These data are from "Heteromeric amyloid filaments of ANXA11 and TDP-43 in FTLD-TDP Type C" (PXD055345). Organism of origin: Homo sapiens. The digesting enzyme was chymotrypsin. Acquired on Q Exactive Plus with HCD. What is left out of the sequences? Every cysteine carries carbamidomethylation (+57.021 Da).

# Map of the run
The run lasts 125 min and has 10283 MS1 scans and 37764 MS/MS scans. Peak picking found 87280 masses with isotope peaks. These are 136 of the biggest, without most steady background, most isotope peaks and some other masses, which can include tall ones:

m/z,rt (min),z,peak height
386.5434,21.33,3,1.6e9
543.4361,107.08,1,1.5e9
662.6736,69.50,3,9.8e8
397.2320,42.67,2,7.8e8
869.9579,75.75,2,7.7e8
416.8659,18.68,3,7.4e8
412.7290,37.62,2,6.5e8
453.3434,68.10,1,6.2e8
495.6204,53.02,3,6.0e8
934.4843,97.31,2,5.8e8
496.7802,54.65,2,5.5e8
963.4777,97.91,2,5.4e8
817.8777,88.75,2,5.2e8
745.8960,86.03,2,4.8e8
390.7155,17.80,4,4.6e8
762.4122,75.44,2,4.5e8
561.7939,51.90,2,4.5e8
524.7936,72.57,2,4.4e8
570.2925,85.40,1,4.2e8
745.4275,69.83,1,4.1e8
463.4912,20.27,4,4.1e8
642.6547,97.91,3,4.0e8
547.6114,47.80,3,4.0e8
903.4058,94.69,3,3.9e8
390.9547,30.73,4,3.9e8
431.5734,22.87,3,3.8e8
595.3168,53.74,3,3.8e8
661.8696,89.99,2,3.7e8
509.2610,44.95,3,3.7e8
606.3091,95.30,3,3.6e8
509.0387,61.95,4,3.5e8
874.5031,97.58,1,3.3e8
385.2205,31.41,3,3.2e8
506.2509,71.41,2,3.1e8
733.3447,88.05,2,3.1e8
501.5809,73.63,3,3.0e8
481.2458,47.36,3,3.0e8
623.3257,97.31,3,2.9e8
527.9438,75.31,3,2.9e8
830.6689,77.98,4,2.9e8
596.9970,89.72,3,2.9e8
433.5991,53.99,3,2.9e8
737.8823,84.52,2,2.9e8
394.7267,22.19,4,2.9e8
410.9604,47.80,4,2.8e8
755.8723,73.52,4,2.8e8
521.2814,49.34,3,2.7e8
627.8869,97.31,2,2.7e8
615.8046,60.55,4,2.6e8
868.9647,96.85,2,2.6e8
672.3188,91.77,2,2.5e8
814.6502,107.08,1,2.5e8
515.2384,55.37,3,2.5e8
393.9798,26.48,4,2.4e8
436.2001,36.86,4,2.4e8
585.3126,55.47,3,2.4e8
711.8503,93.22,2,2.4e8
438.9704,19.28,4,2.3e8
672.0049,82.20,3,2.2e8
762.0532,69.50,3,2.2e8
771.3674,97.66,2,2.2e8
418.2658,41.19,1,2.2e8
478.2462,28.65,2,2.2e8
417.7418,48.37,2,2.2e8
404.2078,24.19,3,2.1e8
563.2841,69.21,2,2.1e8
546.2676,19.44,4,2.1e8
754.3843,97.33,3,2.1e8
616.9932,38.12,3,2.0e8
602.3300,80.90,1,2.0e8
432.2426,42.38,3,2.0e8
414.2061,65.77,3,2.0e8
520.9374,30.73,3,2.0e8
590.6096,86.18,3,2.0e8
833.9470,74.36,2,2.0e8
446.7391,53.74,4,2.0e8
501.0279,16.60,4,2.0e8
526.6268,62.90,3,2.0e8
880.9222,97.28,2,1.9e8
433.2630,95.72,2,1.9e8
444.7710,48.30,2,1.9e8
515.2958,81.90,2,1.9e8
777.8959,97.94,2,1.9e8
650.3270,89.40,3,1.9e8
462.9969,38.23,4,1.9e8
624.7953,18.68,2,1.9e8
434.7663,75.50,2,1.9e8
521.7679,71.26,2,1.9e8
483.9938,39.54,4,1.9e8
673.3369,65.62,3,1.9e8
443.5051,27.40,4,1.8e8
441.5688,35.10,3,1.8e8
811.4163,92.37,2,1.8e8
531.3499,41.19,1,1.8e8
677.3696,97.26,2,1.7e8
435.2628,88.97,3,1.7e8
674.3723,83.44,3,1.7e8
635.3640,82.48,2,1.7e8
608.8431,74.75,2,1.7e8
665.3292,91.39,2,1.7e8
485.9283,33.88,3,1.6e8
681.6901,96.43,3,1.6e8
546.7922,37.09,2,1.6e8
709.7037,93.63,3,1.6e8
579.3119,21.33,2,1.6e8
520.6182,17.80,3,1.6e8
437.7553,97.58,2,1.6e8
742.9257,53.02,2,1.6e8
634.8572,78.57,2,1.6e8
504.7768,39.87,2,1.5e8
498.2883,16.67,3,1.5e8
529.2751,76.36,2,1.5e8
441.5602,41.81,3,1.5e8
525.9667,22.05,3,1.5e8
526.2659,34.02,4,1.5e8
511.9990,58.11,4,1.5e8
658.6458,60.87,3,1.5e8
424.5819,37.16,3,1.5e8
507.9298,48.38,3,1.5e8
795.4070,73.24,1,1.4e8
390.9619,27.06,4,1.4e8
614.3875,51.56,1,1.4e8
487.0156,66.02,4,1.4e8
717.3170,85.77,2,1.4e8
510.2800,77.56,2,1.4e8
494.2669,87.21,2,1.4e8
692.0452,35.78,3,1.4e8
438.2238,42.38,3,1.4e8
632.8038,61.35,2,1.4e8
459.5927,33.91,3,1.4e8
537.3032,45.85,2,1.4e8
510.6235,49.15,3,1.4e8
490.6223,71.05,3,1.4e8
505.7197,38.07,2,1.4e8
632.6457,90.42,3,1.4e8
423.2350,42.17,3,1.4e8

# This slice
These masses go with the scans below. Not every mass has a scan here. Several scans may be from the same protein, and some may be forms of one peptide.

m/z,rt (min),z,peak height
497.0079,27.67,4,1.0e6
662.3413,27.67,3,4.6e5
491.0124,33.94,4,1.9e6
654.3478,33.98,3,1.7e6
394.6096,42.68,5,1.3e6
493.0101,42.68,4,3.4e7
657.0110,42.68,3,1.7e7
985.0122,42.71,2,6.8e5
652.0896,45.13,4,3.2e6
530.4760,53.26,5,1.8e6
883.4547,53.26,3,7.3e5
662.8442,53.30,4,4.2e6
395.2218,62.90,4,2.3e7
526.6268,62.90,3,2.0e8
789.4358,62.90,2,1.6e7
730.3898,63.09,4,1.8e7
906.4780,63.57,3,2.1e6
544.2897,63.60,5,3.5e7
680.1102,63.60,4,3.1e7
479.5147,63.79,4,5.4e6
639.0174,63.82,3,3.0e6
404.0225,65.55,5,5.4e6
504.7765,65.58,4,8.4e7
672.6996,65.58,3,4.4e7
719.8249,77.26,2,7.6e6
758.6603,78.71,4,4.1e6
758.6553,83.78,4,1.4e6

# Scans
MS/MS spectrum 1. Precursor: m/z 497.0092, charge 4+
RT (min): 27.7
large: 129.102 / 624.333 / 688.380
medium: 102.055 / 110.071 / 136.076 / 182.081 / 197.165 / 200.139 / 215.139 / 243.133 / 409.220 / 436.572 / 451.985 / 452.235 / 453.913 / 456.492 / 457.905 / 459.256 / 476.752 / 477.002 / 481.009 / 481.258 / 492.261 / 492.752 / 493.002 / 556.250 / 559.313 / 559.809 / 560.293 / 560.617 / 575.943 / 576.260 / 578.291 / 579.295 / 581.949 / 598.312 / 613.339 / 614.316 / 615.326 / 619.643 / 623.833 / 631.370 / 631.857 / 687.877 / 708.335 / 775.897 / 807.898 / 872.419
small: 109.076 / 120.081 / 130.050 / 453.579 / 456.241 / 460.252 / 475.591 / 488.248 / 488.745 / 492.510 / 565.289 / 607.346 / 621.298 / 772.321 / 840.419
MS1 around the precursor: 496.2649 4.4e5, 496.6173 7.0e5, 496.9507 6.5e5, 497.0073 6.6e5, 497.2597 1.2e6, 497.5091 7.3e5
Assignment: KLENELRTTKSEM(ox)ARY, confident
Peaks accounted for: immonium E (102.06), immonium Y (136.08), y(1) (182.08), y(3) (409.22), y(11)+++ (457.91), parent-CH4SO++++ (481.01), parent-CH4SO++++ isotope (481.26), parent-H2O++++ (492.51), parent-NH3++++ (492.75), parent-NH3++++ isotope (493.00), y(4) (556.25), y(14)+++ (581.95), b(10)++ (607.35), b(5) (614.32), y(15)+++ (619.64), y(10)-NH3++ (621.30), y(6)-CH4SO (708.34), y(6) (772.32), y(13)-CH4SO++ (775.90), y(13)++ (807.90), y(14)-CH4SO++ (840.42), y(14)++ (872.42)

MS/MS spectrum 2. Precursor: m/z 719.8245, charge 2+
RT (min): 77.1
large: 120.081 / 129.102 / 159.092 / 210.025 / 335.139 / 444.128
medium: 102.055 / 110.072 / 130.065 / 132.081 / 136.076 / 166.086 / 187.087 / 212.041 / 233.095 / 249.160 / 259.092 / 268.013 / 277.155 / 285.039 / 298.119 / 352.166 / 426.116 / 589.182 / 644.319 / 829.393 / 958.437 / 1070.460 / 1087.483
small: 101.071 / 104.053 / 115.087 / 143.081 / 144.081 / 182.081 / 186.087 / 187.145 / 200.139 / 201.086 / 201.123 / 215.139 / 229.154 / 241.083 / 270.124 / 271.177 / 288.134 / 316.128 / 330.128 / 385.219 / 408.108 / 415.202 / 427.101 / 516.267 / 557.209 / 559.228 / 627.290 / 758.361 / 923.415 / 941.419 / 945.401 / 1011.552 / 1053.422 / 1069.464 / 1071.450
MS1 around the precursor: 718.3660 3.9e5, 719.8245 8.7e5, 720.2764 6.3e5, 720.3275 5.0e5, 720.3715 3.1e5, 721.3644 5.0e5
Assignment: AAKNMQNAEEWF, confident
Peaks accounted for: immonium Q (101.07), immonium E (102.06), immonium M (104.05), a(2) (115.09), immonium F (120.08), b(2) (143.08), immonium W (159.09), y(1) (166.09), b(3) (271.18), int AEE (330.13), y(2) (352.17), b(4) (385.22), b(8)++ (415.20), b(6)-NH3 (627.29), b(6) (644.32), b(7) (758.36), b(8) (829.39), b(9)-NH3 (941.42), b(9) (958.44), b(10)-H2O (1069.46), b(10)-NH3 (1070.46), b(10) (1087.48)

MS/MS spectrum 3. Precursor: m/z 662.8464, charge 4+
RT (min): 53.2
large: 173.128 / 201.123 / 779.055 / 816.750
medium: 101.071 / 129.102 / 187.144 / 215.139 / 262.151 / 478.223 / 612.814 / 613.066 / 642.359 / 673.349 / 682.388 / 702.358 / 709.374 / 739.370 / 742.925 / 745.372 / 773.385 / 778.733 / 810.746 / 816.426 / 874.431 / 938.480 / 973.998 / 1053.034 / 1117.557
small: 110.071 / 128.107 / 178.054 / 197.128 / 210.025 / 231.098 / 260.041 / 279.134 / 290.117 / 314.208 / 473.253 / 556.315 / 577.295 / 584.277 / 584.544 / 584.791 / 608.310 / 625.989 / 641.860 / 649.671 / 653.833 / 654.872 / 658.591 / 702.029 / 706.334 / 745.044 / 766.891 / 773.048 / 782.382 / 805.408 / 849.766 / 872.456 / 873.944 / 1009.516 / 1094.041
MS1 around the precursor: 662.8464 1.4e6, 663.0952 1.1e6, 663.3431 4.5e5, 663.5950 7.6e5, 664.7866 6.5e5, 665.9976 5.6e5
Assignment: TVLTESAAKNTDAVRAAKDEVSESR, fairly confident
Peaks accounted for: a(2) (173.13), int LT-CO (187.14), int LT-H2O (197.13), b(2) (201.12), int LT (215.14), int TE (231.10), y(2) (262.15), b(3) (314.21), y(13)+++ (473.25), y(4) (478.22), y(5) (577.30), y(22)++++ (584.54), y(22)++++ isotope (584.79), y(23)++++ (612.81), y(23)++++ isotope (613.07), y(17)+++ (625.99), y(18)+++ (649.67), parent-NH3++++ (658.59), y(19)+++ (673.35), y(6) (706.33), y(13)++ (709.37), y(21)+++ (745.37), y(14)++ (766.89), y(22)+++ (779.06), y(23)+++ (816.75), y(24)+++ (849.77), y(16)++ (874.43), y(17)++ (938.48), y(18)++ (974.00), y(19)++ (1009.52), y(20)++ (1053.03), y(21)++ (1117.56)

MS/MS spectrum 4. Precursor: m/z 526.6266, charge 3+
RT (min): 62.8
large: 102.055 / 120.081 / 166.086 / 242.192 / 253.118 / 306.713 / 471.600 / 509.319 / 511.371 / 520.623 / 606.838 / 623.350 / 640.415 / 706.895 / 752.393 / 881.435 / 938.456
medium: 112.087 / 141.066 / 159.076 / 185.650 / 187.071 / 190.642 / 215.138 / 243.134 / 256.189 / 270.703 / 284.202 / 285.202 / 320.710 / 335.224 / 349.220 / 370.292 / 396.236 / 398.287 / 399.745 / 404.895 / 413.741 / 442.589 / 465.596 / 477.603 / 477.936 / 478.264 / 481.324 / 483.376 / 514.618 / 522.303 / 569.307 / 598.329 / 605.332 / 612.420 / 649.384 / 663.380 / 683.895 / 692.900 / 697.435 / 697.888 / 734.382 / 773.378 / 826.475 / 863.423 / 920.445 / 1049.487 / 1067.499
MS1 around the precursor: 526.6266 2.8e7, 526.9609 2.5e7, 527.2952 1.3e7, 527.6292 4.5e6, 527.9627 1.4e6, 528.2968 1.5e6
Assignment: RKLLEGEETRLSF, confident
Peaks accounted for: immonium E (102.06), immonium R-NH3 (112.09), immonium F (120.08), int EG-CO (159.08), y(1) (166.09), int EG (187.07), b(3)-H2O++ (190.64), int LE-CO (215.14), int LE (243.13), y(2) (253.12), b(4)++ (256.19), b(2) (285.20), b(5)++ (320.71), b(6)++ (349.22), a(3) (370.29), b(3) (398.29), b(7)++ (413.74), b(8)++ (478.26), a(4) (483.38), b(4) (511.37), parent-H2O+++ (520.62), y(4) (522.30), b(10)-NH3++ (598.33), b(10)++ (606.84), a(5) (612.42), y(5) (623.35), b(5) (640.42), b(11)++ (663.38), b(6) (697.44), b(12)-H2O++ (697.89), b(12)++ (706.90), y(6)-H2O (734.38), y(6) (752.39), b(7) (826.48), y(7)-H2O (863.42), y(7) (881.44), y(8)-H2O (920.45), y(8) (938.46), y(9)-H2O (1049.49), y(9) (1067.50)

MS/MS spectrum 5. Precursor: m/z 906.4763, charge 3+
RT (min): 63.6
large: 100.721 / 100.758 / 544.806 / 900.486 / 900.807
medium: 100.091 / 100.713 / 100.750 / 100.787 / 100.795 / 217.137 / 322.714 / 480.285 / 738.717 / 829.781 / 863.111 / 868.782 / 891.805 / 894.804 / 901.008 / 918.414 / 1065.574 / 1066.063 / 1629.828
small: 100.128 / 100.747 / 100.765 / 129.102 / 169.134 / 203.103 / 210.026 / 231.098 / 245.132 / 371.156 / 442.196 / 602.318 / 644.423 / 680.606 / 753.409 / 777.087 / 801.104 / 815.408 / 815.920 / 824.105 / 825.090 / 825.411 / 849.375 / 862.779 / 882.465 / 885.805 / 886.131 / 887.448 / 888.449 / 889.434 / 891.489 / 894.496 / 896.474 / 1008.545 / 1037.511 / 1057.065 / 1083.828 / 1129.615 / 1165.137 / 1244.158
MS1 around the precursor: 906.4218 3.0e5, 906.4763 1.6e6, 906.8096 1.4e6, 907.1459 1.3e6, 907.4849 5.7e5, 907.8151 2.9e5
Assignment: TESAAKNTDAVRAAKDEVSESRRLL, fairly confident
Peaks accounted for: a(2) (203.10), b(2) (231.10), y(5)++ (322.71), b(4)-H2O (371.16), b(5)-H2O (442.20), y(8)++ (480.29), y(9)++ (544.81), y(10)++ (602.32), y(5) (644.42), b(16)++ (815.41), y(23)+++ (829.78), y(16)-H2O++ (891.49), parent-H2O+++ (900.49), parent-NH3+++ (900.81), b(9) (918.41), y(18)++ (1008.55), b(20)++ (1037.51), y(19)-NH3++ (1057.07), y(19)++ (1065.57), y(20)++ (1129.62), y(21)++ (1165.14), y(23)++ (1244.16), b(16) (1629.83)

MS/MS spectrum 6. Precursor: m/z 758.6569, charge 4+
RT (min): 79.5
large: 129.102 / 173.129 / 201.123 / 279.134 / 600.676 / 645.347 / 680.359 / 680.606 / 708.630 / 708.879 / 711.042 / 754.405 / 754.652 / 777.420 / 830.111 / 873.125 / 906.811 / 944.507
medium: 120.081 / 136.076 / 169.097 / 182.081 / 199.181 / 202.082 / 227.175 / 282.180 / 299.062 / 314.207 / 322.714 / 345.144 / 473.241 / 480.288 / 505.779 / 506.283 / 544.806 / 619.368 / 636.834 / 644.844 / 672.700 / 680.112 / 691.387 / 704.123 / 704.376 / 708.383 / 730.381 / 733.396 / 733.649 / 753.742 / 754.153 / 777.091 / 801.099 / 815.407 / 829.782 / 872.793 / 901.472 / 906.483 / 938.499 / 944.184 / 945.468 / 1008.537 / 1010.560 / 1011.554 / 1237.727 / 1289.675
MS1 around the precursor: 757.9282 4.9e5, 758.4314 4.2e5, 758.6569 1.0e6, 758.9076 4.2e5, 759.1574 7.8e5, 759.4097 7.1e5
Against scan 5, this peptide measures about 314.19 Da heavier. The peaks in common include that scan's y(5)++, y(8)++, y(9)++ and y(18)++.
Assignment: TVLTESAAKN(deam)TDAVRAAKDEVSESRRLL, leaning; else TVLTESAAKNTDAVRAAKDEVSESRRLL at M+1, doubtful
Peaks accounted for (top candidate): a(2) (173.13), b(2) (201.12), y(2)-H2O (227.18), b(3) (314.21), y(5)++ (322.71), y(8)++ (480.29), y(9)++ (544.81), y(16)+++ (600.68), y(18)+++ (672.70), y(25)++++ (680.36), y(25)++++ isotope (680.61), y(26)++++ (708.63), y(26)++++ isotope (708.88), y(19)+++ (711.04), y(27)++++ (733.40), y(27)++++ isotope (733.65), y(20)+++ (753.74), parent-H2O++++ (754.15), parent-NH3++++ (754.41), parent-NH3++++ isotope (754.65), y(21)+++ (777.42), y(22)+++ (801.10), y(23)+++ (830.11), y(24)+++ (873.13), b(18)-NH3++ (906.48), y(25)+++ (906.81), y(26)+++ (944.51), y(18)++ (1008.54)

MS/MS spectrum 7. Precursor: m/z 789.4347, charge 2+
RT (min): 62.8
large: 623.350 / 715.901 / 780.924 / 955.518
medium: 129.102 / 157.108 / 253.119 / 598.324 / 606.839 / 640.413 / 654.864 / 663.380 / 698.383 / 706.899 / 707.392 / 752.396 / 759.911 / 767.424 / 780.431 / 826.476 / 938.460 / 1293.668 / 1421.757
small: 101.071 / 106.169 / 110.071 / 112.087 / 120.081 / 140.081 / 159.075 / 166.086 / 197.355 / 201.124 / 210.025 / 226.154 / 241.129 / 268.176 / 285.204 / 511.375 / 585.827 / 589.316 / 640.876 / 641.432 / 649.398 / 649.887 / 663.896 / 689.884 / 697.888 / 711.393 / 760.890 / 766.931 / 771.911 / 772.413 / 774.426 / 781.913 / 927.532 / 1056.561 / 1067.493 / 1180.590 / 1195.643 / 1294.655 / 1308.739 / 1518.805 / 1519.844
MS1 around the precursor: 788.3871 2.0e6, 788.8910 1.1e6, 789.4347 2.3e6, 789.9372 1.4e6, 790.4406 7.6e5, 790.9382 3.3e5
The same neutral mass as scan 4, in a different charge state and at about the same time. Shared peaks include that scan's b(11)++, b(12)++, y(1), y(2), y(5), y(6), y(8) and y(9).
Assignment: RKLLEGEETRLSF, confident
Peaks accounted for: immonium R-NH3 (112.09), immonium F (120.08), y(1) (166.09), int LS (201.12), y(2) (253.12), b(2)-NH3 (268.18), b(2) (285.20), b(4) (511.38), b(10)-NH3++ (598.32), b(10)++ (606.84), y(5) (623.35), b(5) (640.41), b(11)-NH3++ (654.86), b(11)++ (663.38), b(12)-H2O++ (697.89), b(12)-NH3++ (698.38), b(12)++ (706.90), y(12)++ (711.39), y(6) (752.40), parent-H2O++ (780.43), parent-NH3++ (780.92), b(7) (826.48), a(8) (927.53), y(8) (938.46), b(8) (955.52), b(9) (1056.56), y(9) (1067.49), y(10) (1180.59), b(10)-NH3 (1195.64), y(11) (1293.67), b(11)-NH3 (1308.74), y(12) (1421.76)

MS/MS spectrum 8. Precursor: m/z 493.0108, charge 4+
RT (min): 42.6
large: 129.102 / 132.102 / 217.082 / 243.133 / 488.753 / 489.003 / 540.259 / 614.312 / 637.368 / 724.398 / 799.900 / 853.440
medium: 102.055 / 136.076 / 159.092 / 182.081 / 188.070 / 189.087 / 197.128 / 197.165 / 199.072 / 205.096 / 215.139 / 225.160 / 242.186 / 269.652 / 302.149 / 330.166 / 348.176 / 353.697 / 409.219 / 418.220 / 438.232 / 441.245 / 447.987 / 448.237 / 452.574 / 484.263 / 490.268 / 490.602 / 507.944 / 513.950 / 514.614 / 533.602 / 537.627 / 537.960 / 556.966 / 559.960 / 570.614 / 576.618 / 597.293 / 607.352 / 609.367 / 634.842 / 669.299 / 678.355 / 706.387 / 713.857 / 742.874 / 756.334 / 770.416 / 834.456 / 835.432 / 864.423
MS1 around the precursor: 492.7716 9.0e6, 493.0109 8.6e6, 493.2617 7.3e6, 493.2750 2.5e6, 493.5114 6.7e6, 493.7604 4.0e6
Compared with scan 1, the neutral mass is about 15.99 Da lighter. Shared peaks include scan 1's b(5), b(10)++, y(1) and y(3). Shifted by that mass, divided by the ion's charge: scan 1's y(4) to 540.26, y(6) to 756.33, y(11)+++ to 452.57, y(13)++ to 799.90, y(14)++ to 864.42.
Assignment: KLENELRTTKSEMARY, confident
Peaks accounted for: immonium E (102.06), immonium Y (136.08), y(1) (182.08), b(2)-NH3 (225.16), b(2) (242.19), y(3) (409.22), y(11)+++ (452.57), b(8)-NH3++ (484.26), parent-NH3++++ (488.75), parent-NH3++++ isotope (489.00), y(13)+++ (533.60), y(4) (540.26), y(14)+++ (576.62), b(5)-NH3 (597.29), b(10)++ (607.35), b(5) (614.31), y(5) (669.30), y(11)++ (678.36), b(12)-H2O++ (706.39), y(12)++ (742.87), y(6) (756.33), y(13)++ (799.90), y(14)++ (864.42)

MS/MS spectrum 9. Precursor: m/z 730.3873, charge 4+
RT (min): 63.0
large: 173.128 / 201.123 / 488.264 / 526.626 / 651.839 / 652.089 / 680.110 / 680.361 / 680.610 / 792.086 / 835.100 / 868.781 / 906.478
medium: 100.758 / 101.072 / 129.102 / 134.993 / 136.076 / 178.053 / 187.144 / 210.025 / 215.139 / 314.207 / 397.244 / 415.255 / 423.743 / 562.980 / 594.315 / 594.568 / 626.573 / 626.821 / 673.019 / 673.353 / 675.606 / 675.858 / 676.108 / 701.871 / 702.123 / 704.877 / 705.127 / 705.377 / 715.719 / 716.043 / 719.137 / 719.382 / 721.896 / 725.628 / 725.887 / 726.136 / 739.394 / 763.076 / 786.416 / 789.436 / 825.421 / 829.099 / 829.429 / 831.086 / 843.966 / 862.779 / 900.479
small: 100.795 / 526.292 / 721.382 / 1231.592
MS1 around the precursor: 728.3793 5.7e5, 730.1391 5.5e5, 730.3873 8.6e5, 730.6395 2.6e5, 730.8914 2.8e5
Assignment: TVLTESAAKNTDAVRAAKDEVSESRRL at M+1, leaning; else TVLTESAAKN(deam)TDAVRAAKDEVSESRRL, doubtful
Peaks accounted for (top candidate): a(2) (173.13), int LT-CO (187.14), b(2) (201.12), int LT (215.14), b(3) (314.21), b(4)-H2O (397.24), b(4) (415.26), y(7)++ (423.74), y(8)++ (488.26), b(5)-H2O (526.29), y(15)+++ (562.98), y(24)++++ (651.84), y(24)++++ isotope (652.09), y(18)+++ (673.02), y(18)+++ isotope (673.35), y(25)++++ (680.11), y(25)++++ isotope (680.36), y(25)++++ 2nd isotope (680.61), y(26)++++ (704.88), y(26)++++ isotope (705.13), y(26)++++ 2nd isotope (705.38), y(19)+++ (715.72), parent-NH3++++ (725.89), parent-NH3++++ isotope (726.14), y(20)+++ (739.39), y(21)+++ (763.08), y(22)+++ (792.09), b(24)+++ (825.42), y(23)+++ (835.10), y(15)++ (843.97), y(24)+++ (868.78), y(25)+++ (906.48)

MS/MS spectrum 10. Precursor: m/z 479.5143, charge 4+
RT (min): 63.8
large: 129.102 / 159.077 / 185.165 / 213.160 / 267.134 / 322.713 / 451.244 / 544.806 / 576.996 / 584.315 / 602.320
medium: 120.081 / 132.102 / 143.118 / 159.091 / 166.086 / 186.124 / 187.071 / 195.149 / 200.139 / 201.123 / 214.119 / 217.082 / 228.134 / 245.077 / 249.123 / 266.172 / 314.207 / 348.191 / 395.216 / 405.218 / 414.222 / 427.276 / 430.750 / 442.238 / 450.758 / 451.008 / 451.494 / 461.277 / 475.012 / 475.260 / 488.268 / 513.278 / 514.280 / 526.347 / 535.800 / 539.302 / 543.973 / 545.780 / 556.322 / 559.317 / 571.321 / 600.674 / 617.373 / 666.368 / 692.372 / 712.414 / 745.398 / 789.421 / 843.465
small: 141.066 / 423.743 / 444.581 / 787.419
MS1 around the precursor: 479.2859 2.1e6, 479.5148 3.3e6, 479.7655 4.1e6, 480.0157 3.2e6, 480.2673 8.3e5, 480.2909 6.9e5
Compared with scan 5, this peptide measures about 802.38 Da lighter. Recurring here: scan 5's y(5)++, y(9)++ and y(10)++. Moved by the same mass, divided by the ion's charge: that scan's b(16)++ to 414.22 (b(8)++ here).
Assignment: DAVRAAKDEVSESRRLL, confident
Peaks accounted for: y(1) (132.10), a(2) (159.08), b(2) (187.07), int AK (200.14), int SE (217.08), int DE (245.08), y(5)++ (322.71), b(7)-NH3++ (348.19), b(8)-H2O++ (405.22), b(8)++ (414.22), int RAAK (427.28), y(7)++ (430.75), b(4) (442.24), y(11)+++ (444.58), y(16)++++ (450.76), y(16)++++ isotope (451.01), parent-H2O++++ (475.01), parent-NH3++++ (475.26), b(5) (513.28), y(9)-H2O++ (535.80), y(14)+++ (543.97), y(9)++ (544.81), a(6) (556.32), y(15)+++ (577.00), b(6) (584.32), y(16)+++ (600.67), y(10)++ (602.32), y(11)++ (666.37), b(7) (712.41), y(7)-NH3 (843.47)

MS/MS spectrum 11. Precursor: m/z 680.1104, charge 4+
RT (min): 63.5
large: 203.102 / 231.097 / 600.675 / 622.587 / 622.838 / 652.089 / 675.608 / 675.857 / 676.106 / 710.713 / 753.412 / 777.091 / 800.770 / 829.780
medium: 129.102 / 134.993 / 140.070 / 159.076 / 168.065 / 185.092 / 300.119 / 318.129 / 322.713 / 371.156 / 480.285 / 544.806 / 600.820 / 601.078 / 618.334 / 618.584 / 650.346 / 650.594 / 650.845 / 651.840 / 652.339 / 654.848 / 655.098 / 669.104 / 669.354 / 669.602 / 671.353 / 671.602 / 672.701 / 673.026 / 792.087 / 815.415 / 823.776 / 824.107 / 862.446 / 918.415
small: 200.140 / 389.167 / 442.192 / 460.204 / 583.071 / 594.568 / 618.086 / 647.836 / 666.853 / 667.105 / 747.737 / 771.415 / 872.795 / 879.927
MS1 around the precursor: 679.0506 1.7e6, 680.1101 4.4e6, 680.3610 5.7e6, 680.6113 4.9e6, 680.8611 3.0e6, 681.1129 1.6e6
Same neutral mass as scan 5, in a different charge state and at about the same time. The peaks in common include scan 5's b(2), b(9), b(16)++, y(5)++, y(8)++, y(9)++ and y(23)+++.
Assignment: TESAAKNTDAVRAAKDEVSESRRLL, fairly confident
Peaks accounted for: int SA (159.08), int AK (200.14), a(2) (203.10), b(2) (231.10), b(3)-H2O (300.12), b(3) (318.13), y(5)++ (322.71), b(4)-H2O (371.16), b(4) (389.17), b(5)-H2O (442.19), b(5) (460.20), y(8)++ (480.29), y(9)++ (544.81), y(16)+++ (600.68), y(23)++++ (622.59), y(23)++++ isotope (622.84), y(24)++++ (654.85), y(24)++++ isotope (655.10), y(18)+++ (672.70), parent-H2O++++ (675.61), parent-NH3++++ (675.86), parent-NH3++++ isotope (676.11), y(19)+++ (710.71), y(20)+++ (753.41), y(21)+++ (777.09), y(22)+++ (800.77), b(16)++ (815.42), y(23)+++ (829.78), y(24)+++ (872.80), b(17)++ (879.93), b(9) (918.42)

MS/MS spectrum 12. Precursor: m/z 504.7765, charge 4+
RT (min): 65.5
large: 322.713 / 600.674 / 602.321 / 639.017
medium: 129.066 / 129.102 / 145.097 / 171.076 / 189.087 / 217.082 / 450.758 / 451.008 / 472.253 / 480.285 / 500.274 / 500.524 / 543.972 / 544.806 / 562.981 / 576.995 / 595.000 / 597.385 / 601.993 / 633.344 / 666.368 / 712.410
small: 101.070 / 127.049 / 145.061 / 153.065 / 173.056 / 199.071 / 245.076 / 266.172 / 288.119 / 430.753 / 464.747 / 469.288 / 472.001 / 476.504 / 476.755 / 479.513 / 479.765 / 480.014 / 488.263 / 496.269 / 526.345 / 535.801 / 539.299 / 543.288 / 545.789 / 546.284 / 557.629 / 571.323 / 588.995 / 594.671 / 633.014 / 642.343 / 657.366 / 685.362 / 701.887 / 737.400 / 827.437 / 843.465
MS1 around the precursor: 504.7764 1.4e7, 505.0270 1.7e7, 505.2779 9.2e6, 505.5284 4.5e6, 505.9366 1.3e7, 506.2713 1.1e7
Against scan 10, the neutral mass is about 101.05 Da heavier. Shared peaks include scan 10's y(7)++, y(9)++, y(10)++, y(11)++, y(14)+++, y(15)+++, y(16)+++ and y(16)++++. Moved by the same mass, divided by the ion's charge: scan 10's b(2) to 288.12 (b(3) here), b(4) to 543.29 (b(5) here), b(6) to 685.36 (b(7) here), b(8)++ to 464.75 (b(9)++ here).
Assignment: TDAVRAAKDEVSESRRLL, confident
Peaks accounted for: a(2) (189.09), b(2)-H2O (199.07), b(2) (217.08), int DE (245.08), b(3) (288.12), y(5)++ (322.71), y(7)++ (430.75), y(16)++++ (450.76), y(16)++++ isotope (451.01), b(9)++ (464.75), y(17)++++ (479.51), y(17)++++ isotope (479.77), y(17)++++ 2nd isotope (480.01), y(8)++ (480.29), parent-H2O++++ (500.27), parent-NH3++++ (500.52), y(9)-H2O++ (535.80), b(5) (543.29), y(14)+++ (543.97), y(9)++ (544.81), y(15)+++ (577.00), y(16)+++ (600.67), y(10)++ (602.32), y(17)+++ (639.02), y(11)-H2O++ (657.37), y(11)++ (666.37), b(7) (685.36), y(12)++ (701.89), y(13)++ (737.40), y(7)-NH3 (843.47)

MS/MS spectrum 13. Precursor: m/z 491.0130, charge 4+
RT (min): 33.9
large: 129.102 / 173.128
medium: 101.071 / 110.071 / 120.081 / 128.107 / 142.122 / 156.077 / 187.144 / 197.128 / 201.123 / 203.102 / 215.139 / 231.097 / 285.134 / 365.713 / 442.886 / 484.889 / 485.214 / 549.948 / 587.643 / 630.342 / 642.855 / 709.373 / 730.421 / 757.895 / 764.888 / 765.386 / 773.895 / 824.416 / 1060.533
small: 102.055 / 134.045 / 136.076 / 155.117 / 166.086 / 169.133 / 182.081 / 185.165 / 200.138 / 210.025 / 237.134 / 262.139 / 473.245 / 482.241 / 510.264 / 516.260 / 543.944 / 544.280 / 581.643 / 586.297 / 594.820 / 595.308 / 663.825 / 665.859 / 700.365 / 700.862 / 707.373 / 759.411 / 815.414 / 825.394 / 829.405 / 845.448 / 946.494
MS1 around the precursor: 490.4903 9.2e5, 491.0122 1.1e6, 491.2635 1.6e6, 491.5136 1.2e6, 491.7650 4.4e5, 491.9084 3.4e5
Against scan 3, this peptide measures about 687.33 Da lighter. Shared peaks include that scan's b(2). Moved by the same mass, divided by the ion's charge: that scan's y(13)++ to 365.71 (y(7)++ here), y(17)++ to 594.82 (y(11)++ here), y(18)++ to 630.34 (y(12)++ here), y(19)++ to 665.86 (y(13)++ here), y(20)++ to 709.37 (y(14)++ here).
Assignment: TVLTESAAKNTDAVRAAKD, confident
Peaks accounted for: immonium E (102.06), y(1) (134.05), a(2) (173.13), int LT-CO (187.14), int LT-H2O (197.13), int AK (200.14), b(2) (201.12), int TE-CO (203.10), int LT (215.14), int TE (231.10), y(2) (262.14), y(7)++ (365.71), y(15)+++ (516.26), y(16)+++ (549.95), y(17)+++ (587.64), y(11)++ (594.82), y(12)++ (630.34), y(13)++ (665.86), y(14)-H2O++ (700.37), y(14)-NH3++ (700.86), y(14)++ (709.37), y(7) (730.42), y(15)-H2O++ (764.89), y(15)-NH3++ (765.39), y(15)++ (773.90), y(16)-H2O++ (815.41), y(16)++ (824.42), y(8) (845.45), y(9) (946.49), y(10) (1060.53)

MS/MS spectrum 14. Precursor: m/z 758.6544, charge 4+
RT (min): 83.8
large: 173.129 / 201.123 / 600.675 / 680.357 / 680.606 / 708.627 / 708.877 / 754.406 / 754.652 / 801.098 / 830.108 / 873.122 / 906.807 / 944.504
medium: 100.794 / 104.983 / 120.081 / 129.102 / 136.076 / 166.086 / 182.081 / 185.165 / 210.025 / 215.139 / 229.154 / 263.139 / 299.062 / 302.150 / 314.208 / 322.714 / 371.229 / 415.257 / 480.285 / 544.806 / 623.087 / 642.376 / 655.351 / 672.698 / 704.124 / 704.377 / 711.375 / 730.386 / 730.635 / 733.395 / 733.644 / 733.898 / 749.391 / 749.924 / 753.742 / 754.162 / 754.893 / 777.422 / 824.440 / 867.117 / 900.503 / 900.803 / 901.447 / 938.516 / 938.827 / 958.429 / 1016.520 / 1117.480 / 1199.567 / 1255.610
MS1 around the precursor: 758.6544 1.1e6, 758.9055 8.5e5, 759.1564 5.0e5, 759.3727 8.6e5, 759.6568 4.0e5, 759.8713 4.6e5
Against scan 11, this peptide measures about 314.18 Da heavier. The peaks in common include scan 11's y(5)++, y(8)++, y(9)++, y(16)+++ and y(18)+++. Shifted by that mass, divided by the ion's charge: scan 11's y(24)++++ to 733.40 (y(27)++++ here).
Assignment: TVLTESAAKN(deam)TDAVRAAKDEVSESRRLL, leaning
Peaks accounted for: a(2) (173.13), b(2) (201.12), int LT (215.14), b(3) (314.21), y(5)++ (322.71), b(4) (415.26), y(8)++ (480.29), y(9)++ (544.81), y(16)+++ (600.68), y(18)+++ (672.70), y(25)++++ (680.36), y(25)++++ isotope (680.61), y(26)++++ (708.63), y(26)++++ isotope (708.88), y(27)++++ (733.40), y(27)++++ isotope (733.64), y(27)++++ 2nd isotope (733.90), y(20)+++ (753.74), parent-NH3++++ (754.41), parent-NH3++++ isotope (754.65), y(21)+++ (777.42), y(22)+++ (801.10), y(23)+++ (830.11), y(24)+++ (873.12), y(16)++ (900.50), y(25)+++ (906.81), y(26)+++ (944.50), b(10) (1016.52)

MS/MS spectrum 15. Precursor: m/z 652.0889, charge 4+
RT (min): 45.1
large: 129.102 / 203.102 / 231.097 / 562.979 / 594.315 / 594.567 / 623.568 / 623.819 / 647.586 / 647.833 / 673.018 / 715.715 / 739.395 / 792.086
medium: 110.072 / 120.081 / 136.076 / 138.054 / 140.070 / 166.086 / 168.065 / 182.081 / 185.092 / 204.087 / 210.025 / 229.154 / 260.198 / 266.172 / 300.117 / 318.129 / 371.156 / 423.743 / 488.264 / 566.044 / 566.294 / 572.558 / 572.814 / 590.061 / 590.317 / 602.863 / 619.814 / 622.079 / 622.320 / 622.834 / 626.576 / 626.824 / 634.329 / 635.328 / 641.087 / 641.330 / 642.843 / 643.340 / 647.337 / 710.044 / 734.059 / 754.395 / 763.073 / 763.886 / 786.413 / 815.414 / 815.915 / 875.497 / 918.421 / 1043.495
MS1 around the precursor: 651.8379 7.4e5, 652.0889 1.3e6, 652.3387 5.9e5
Assignment: TESAAKNTDAVRAAKDEVSESRRL at M+1, fairly confident
Peaks accounted for: a(2) (203.10), b(2) (231.10), y(4)++ (266.17), b(3)-H2O (300.12), b(3) (318.13), b(4)-H2O (371.16), y(7)++ (423.74), y(8)++ (488.26), y(15)+++ (562.98), y(21)++++ (572.56), y(21)++++ isotope (572.81), y(22)++++ (594.32), y(22)++++ isotope (594.57), y(23)++++ (626.58), y(23)++++ isotope (626.82), parent-H2O++++ (647.34), parent-NH3++++ (647.59), parent-NH3++++ isotope (647.83), y(18)+++ (673.02), y(19)+++ (715.72), y(20)+++ (739.40), y(21)+++ (763.07), y(22)+++ (792.09), b(16)++ (815.41), b(16)++ isotope (815.92), b(9) (918.42)

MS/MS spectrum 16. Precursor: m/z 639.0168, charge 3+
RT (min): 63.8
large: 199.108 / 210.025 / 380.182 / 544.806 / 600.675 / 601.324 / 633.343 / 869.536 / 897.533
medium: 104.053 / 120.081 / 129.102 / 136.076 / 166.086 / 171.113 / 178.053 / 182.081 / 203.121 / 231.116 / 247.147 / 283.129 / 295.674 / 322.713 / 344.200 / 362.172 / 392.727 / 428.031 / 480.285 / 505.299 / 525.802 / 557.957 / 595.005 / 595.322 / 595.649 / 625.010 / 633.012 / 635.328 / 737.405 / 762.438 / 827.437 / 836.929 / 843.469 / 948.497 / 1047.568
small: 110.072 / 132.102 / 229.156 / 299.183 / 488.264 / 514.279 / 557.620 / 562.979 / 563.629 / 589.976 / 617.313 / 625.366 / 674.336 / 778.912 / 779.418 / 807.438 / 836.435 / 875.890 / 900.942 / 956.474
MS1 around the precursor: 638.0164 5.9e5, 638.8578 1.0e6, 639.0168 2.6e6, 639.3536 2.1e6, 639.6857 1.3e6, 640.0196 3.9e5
Same neutral mass as scan 10, in a different charge state and at about the same time. The peaks in common include that scan's y(1), y(5)++, y(9)++ and y(16)+++.
Assignment: DAVRAAKDEVSESRRLL, fairly confident
Peaks accounted for: y(1) (132.10), y(5)++ (322.71), y(8)++ (480.29), y(9)++ (544.81), y(16)+++ (600.68), parent-H2O+++ (633.01), parent-NH3+++ (633.34), y(13)++ (737.41), b(8) (827.44), y(7)-NH3 (843.47), b(9) (956.47)

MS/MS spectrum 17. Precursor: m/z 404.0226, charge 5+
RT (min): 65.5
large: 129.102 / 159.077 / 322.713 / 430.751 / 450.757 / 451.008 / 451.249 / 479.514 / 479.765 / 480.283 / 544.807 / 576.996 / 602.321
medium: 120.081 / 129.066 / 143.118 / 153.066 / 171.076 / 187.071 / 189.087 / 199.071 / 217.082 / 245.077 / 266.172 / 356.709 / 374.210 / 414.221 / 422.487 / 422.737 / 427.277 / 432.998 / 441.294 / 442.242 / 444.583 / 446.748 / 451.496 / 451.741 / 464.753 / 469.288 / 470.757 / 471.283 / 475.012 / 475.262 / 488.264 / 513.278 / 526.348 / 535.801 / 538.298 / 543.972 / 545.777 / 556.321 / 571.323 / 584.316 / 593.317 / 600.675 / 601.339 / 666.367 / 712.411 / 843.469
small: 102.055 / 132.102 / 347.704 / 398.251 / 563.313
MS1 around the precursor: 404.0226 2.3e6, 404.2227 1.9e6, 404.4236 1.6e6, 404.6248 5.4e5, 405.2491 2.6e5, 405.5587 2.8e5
Same neutral mass as scan 12, in a different charge state and at about the same time. Shared peaks include scan 12's y(7)++, y(8)++, y(9)++, y(10)++, y(11)++, y(14)+++, y(15)+++ and y(16)+++.
Assignment: TDAVRAAKDEVSESRRLL, confident
Peaks accounted for: immonium E (102.06), y(1) (132.10), a(2) (189.09), b(2)-H2O (199.07), b(2) (217.08), y(5)++ (322.71), int AVRA (398.25), int RAAK (427.28), y(7)++ (430.75), int DAVR (442.24), y(11)+++ (444.58), y(8)-H2O++ (471.28), y(8)++ (480.28), y(9)-H2O++ (535.80), y(14)+++ (543.97), y(9)++ (544.81), y(15)+++ (577.00), y(10)-H2O++ (593.32), y(16)+++ (600.68), y(10)++ (602.32), y(11)++ (666.37), y(7)-NH3 (843.47)

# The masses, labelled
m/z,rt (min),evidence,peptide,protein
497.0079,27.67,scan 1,KLENELRTTKSEM(ox)ARY,NEFL
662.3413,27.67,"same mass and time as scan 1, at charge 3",KLENELRTTKSEM(ox)ARY,NEFL
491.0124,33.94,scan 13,TVLTESAAKNTDAVRAAKD,NEFL
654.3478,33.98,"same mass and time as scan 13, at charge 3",TVLTESAAKNTDAVRAAKD,NEFL
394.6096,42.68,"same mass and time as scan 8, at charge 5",KLENELRTTKSEMARY,NEFL
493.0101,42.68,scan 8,KLENELRTTKSEMARY,NEFL
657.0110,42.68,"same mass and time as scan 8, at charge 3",KLENELRTTKSEMARY,NEFL
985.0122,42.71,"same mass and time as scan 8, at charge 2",KLENELRTTKSEMARY,NEFL
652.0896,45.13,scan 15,TESAAKNTDAVRAAKDEVSESRRL at M+1,NEFL
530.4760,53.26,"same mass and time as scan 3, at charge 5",TVLTESAAKNTDAVRAAKDEVSESR,NEFL
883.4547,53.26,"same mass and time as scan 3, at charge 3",TVLTESAAKNTDAVRAAKDEVSESR,NEFL
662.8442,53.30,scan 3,TVLTESAAKNTDAVRAAKDEVSESR,NEFL
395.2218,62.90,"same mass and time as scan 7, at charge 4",RKLLEGEETRLSF,NEFL
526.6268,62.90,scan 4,RKLLEGEETRLSF,NEFL
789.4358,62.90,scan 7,RKLLEGEETRLSF,NEFL
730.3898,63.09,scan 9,TVLTESAAKNTDAVRAAKDEVSESRRL at M+1 (uncertain),NEFL
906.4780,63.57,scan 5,TESAAKNTDAVRAAKDEVSESRRLL,NEFL
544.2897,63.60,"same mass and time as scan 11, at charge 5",TESAAKNTDAVRAAKDEVSESRRLL,NEFL
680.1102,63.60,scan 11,TESAAKNTDAVRAAKDEVSESRRLL,NEFL
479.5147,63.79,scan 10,DAVRAAKDEVSESRRLL,NEFL
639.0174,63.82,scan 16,DAVRAAKDEVSESRRLL,NEFL
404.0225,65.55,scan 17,TDAVRAAKDEVSESRRLL,NEFL
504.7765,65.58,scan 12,TDAVRAAKDEVSESRRLL,NEFL
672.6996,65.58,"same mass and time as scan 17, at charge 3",TDAVRAAKDEVSESRRLL,NEFL
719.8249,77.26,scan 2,AAKNMQNAEEWF,NEFL
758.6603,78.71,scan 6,TVLTESAAKN(deam)TDAVRAAKDEVSESRRLL (uncertain),"NEFL, if the peptide is right"
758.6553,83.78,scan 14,TVLTESAAKN(deam)TDAVRAAKDEVSESRRLL (uncertain),"NEFL, if the peptide is right"

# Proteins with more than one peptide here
- Scans 1, 2, 3, 4, 5, 7, 8, 9, 10, 11, 12, 13, 15, 16 and 17: 10 peptides of Neurofilament light polypeptide (NEFL, P07196). These scans cover residues 269-280, 285-312, 353-368 and 390-402 of its 543 residues. Scans 6 and 14 may belong here too.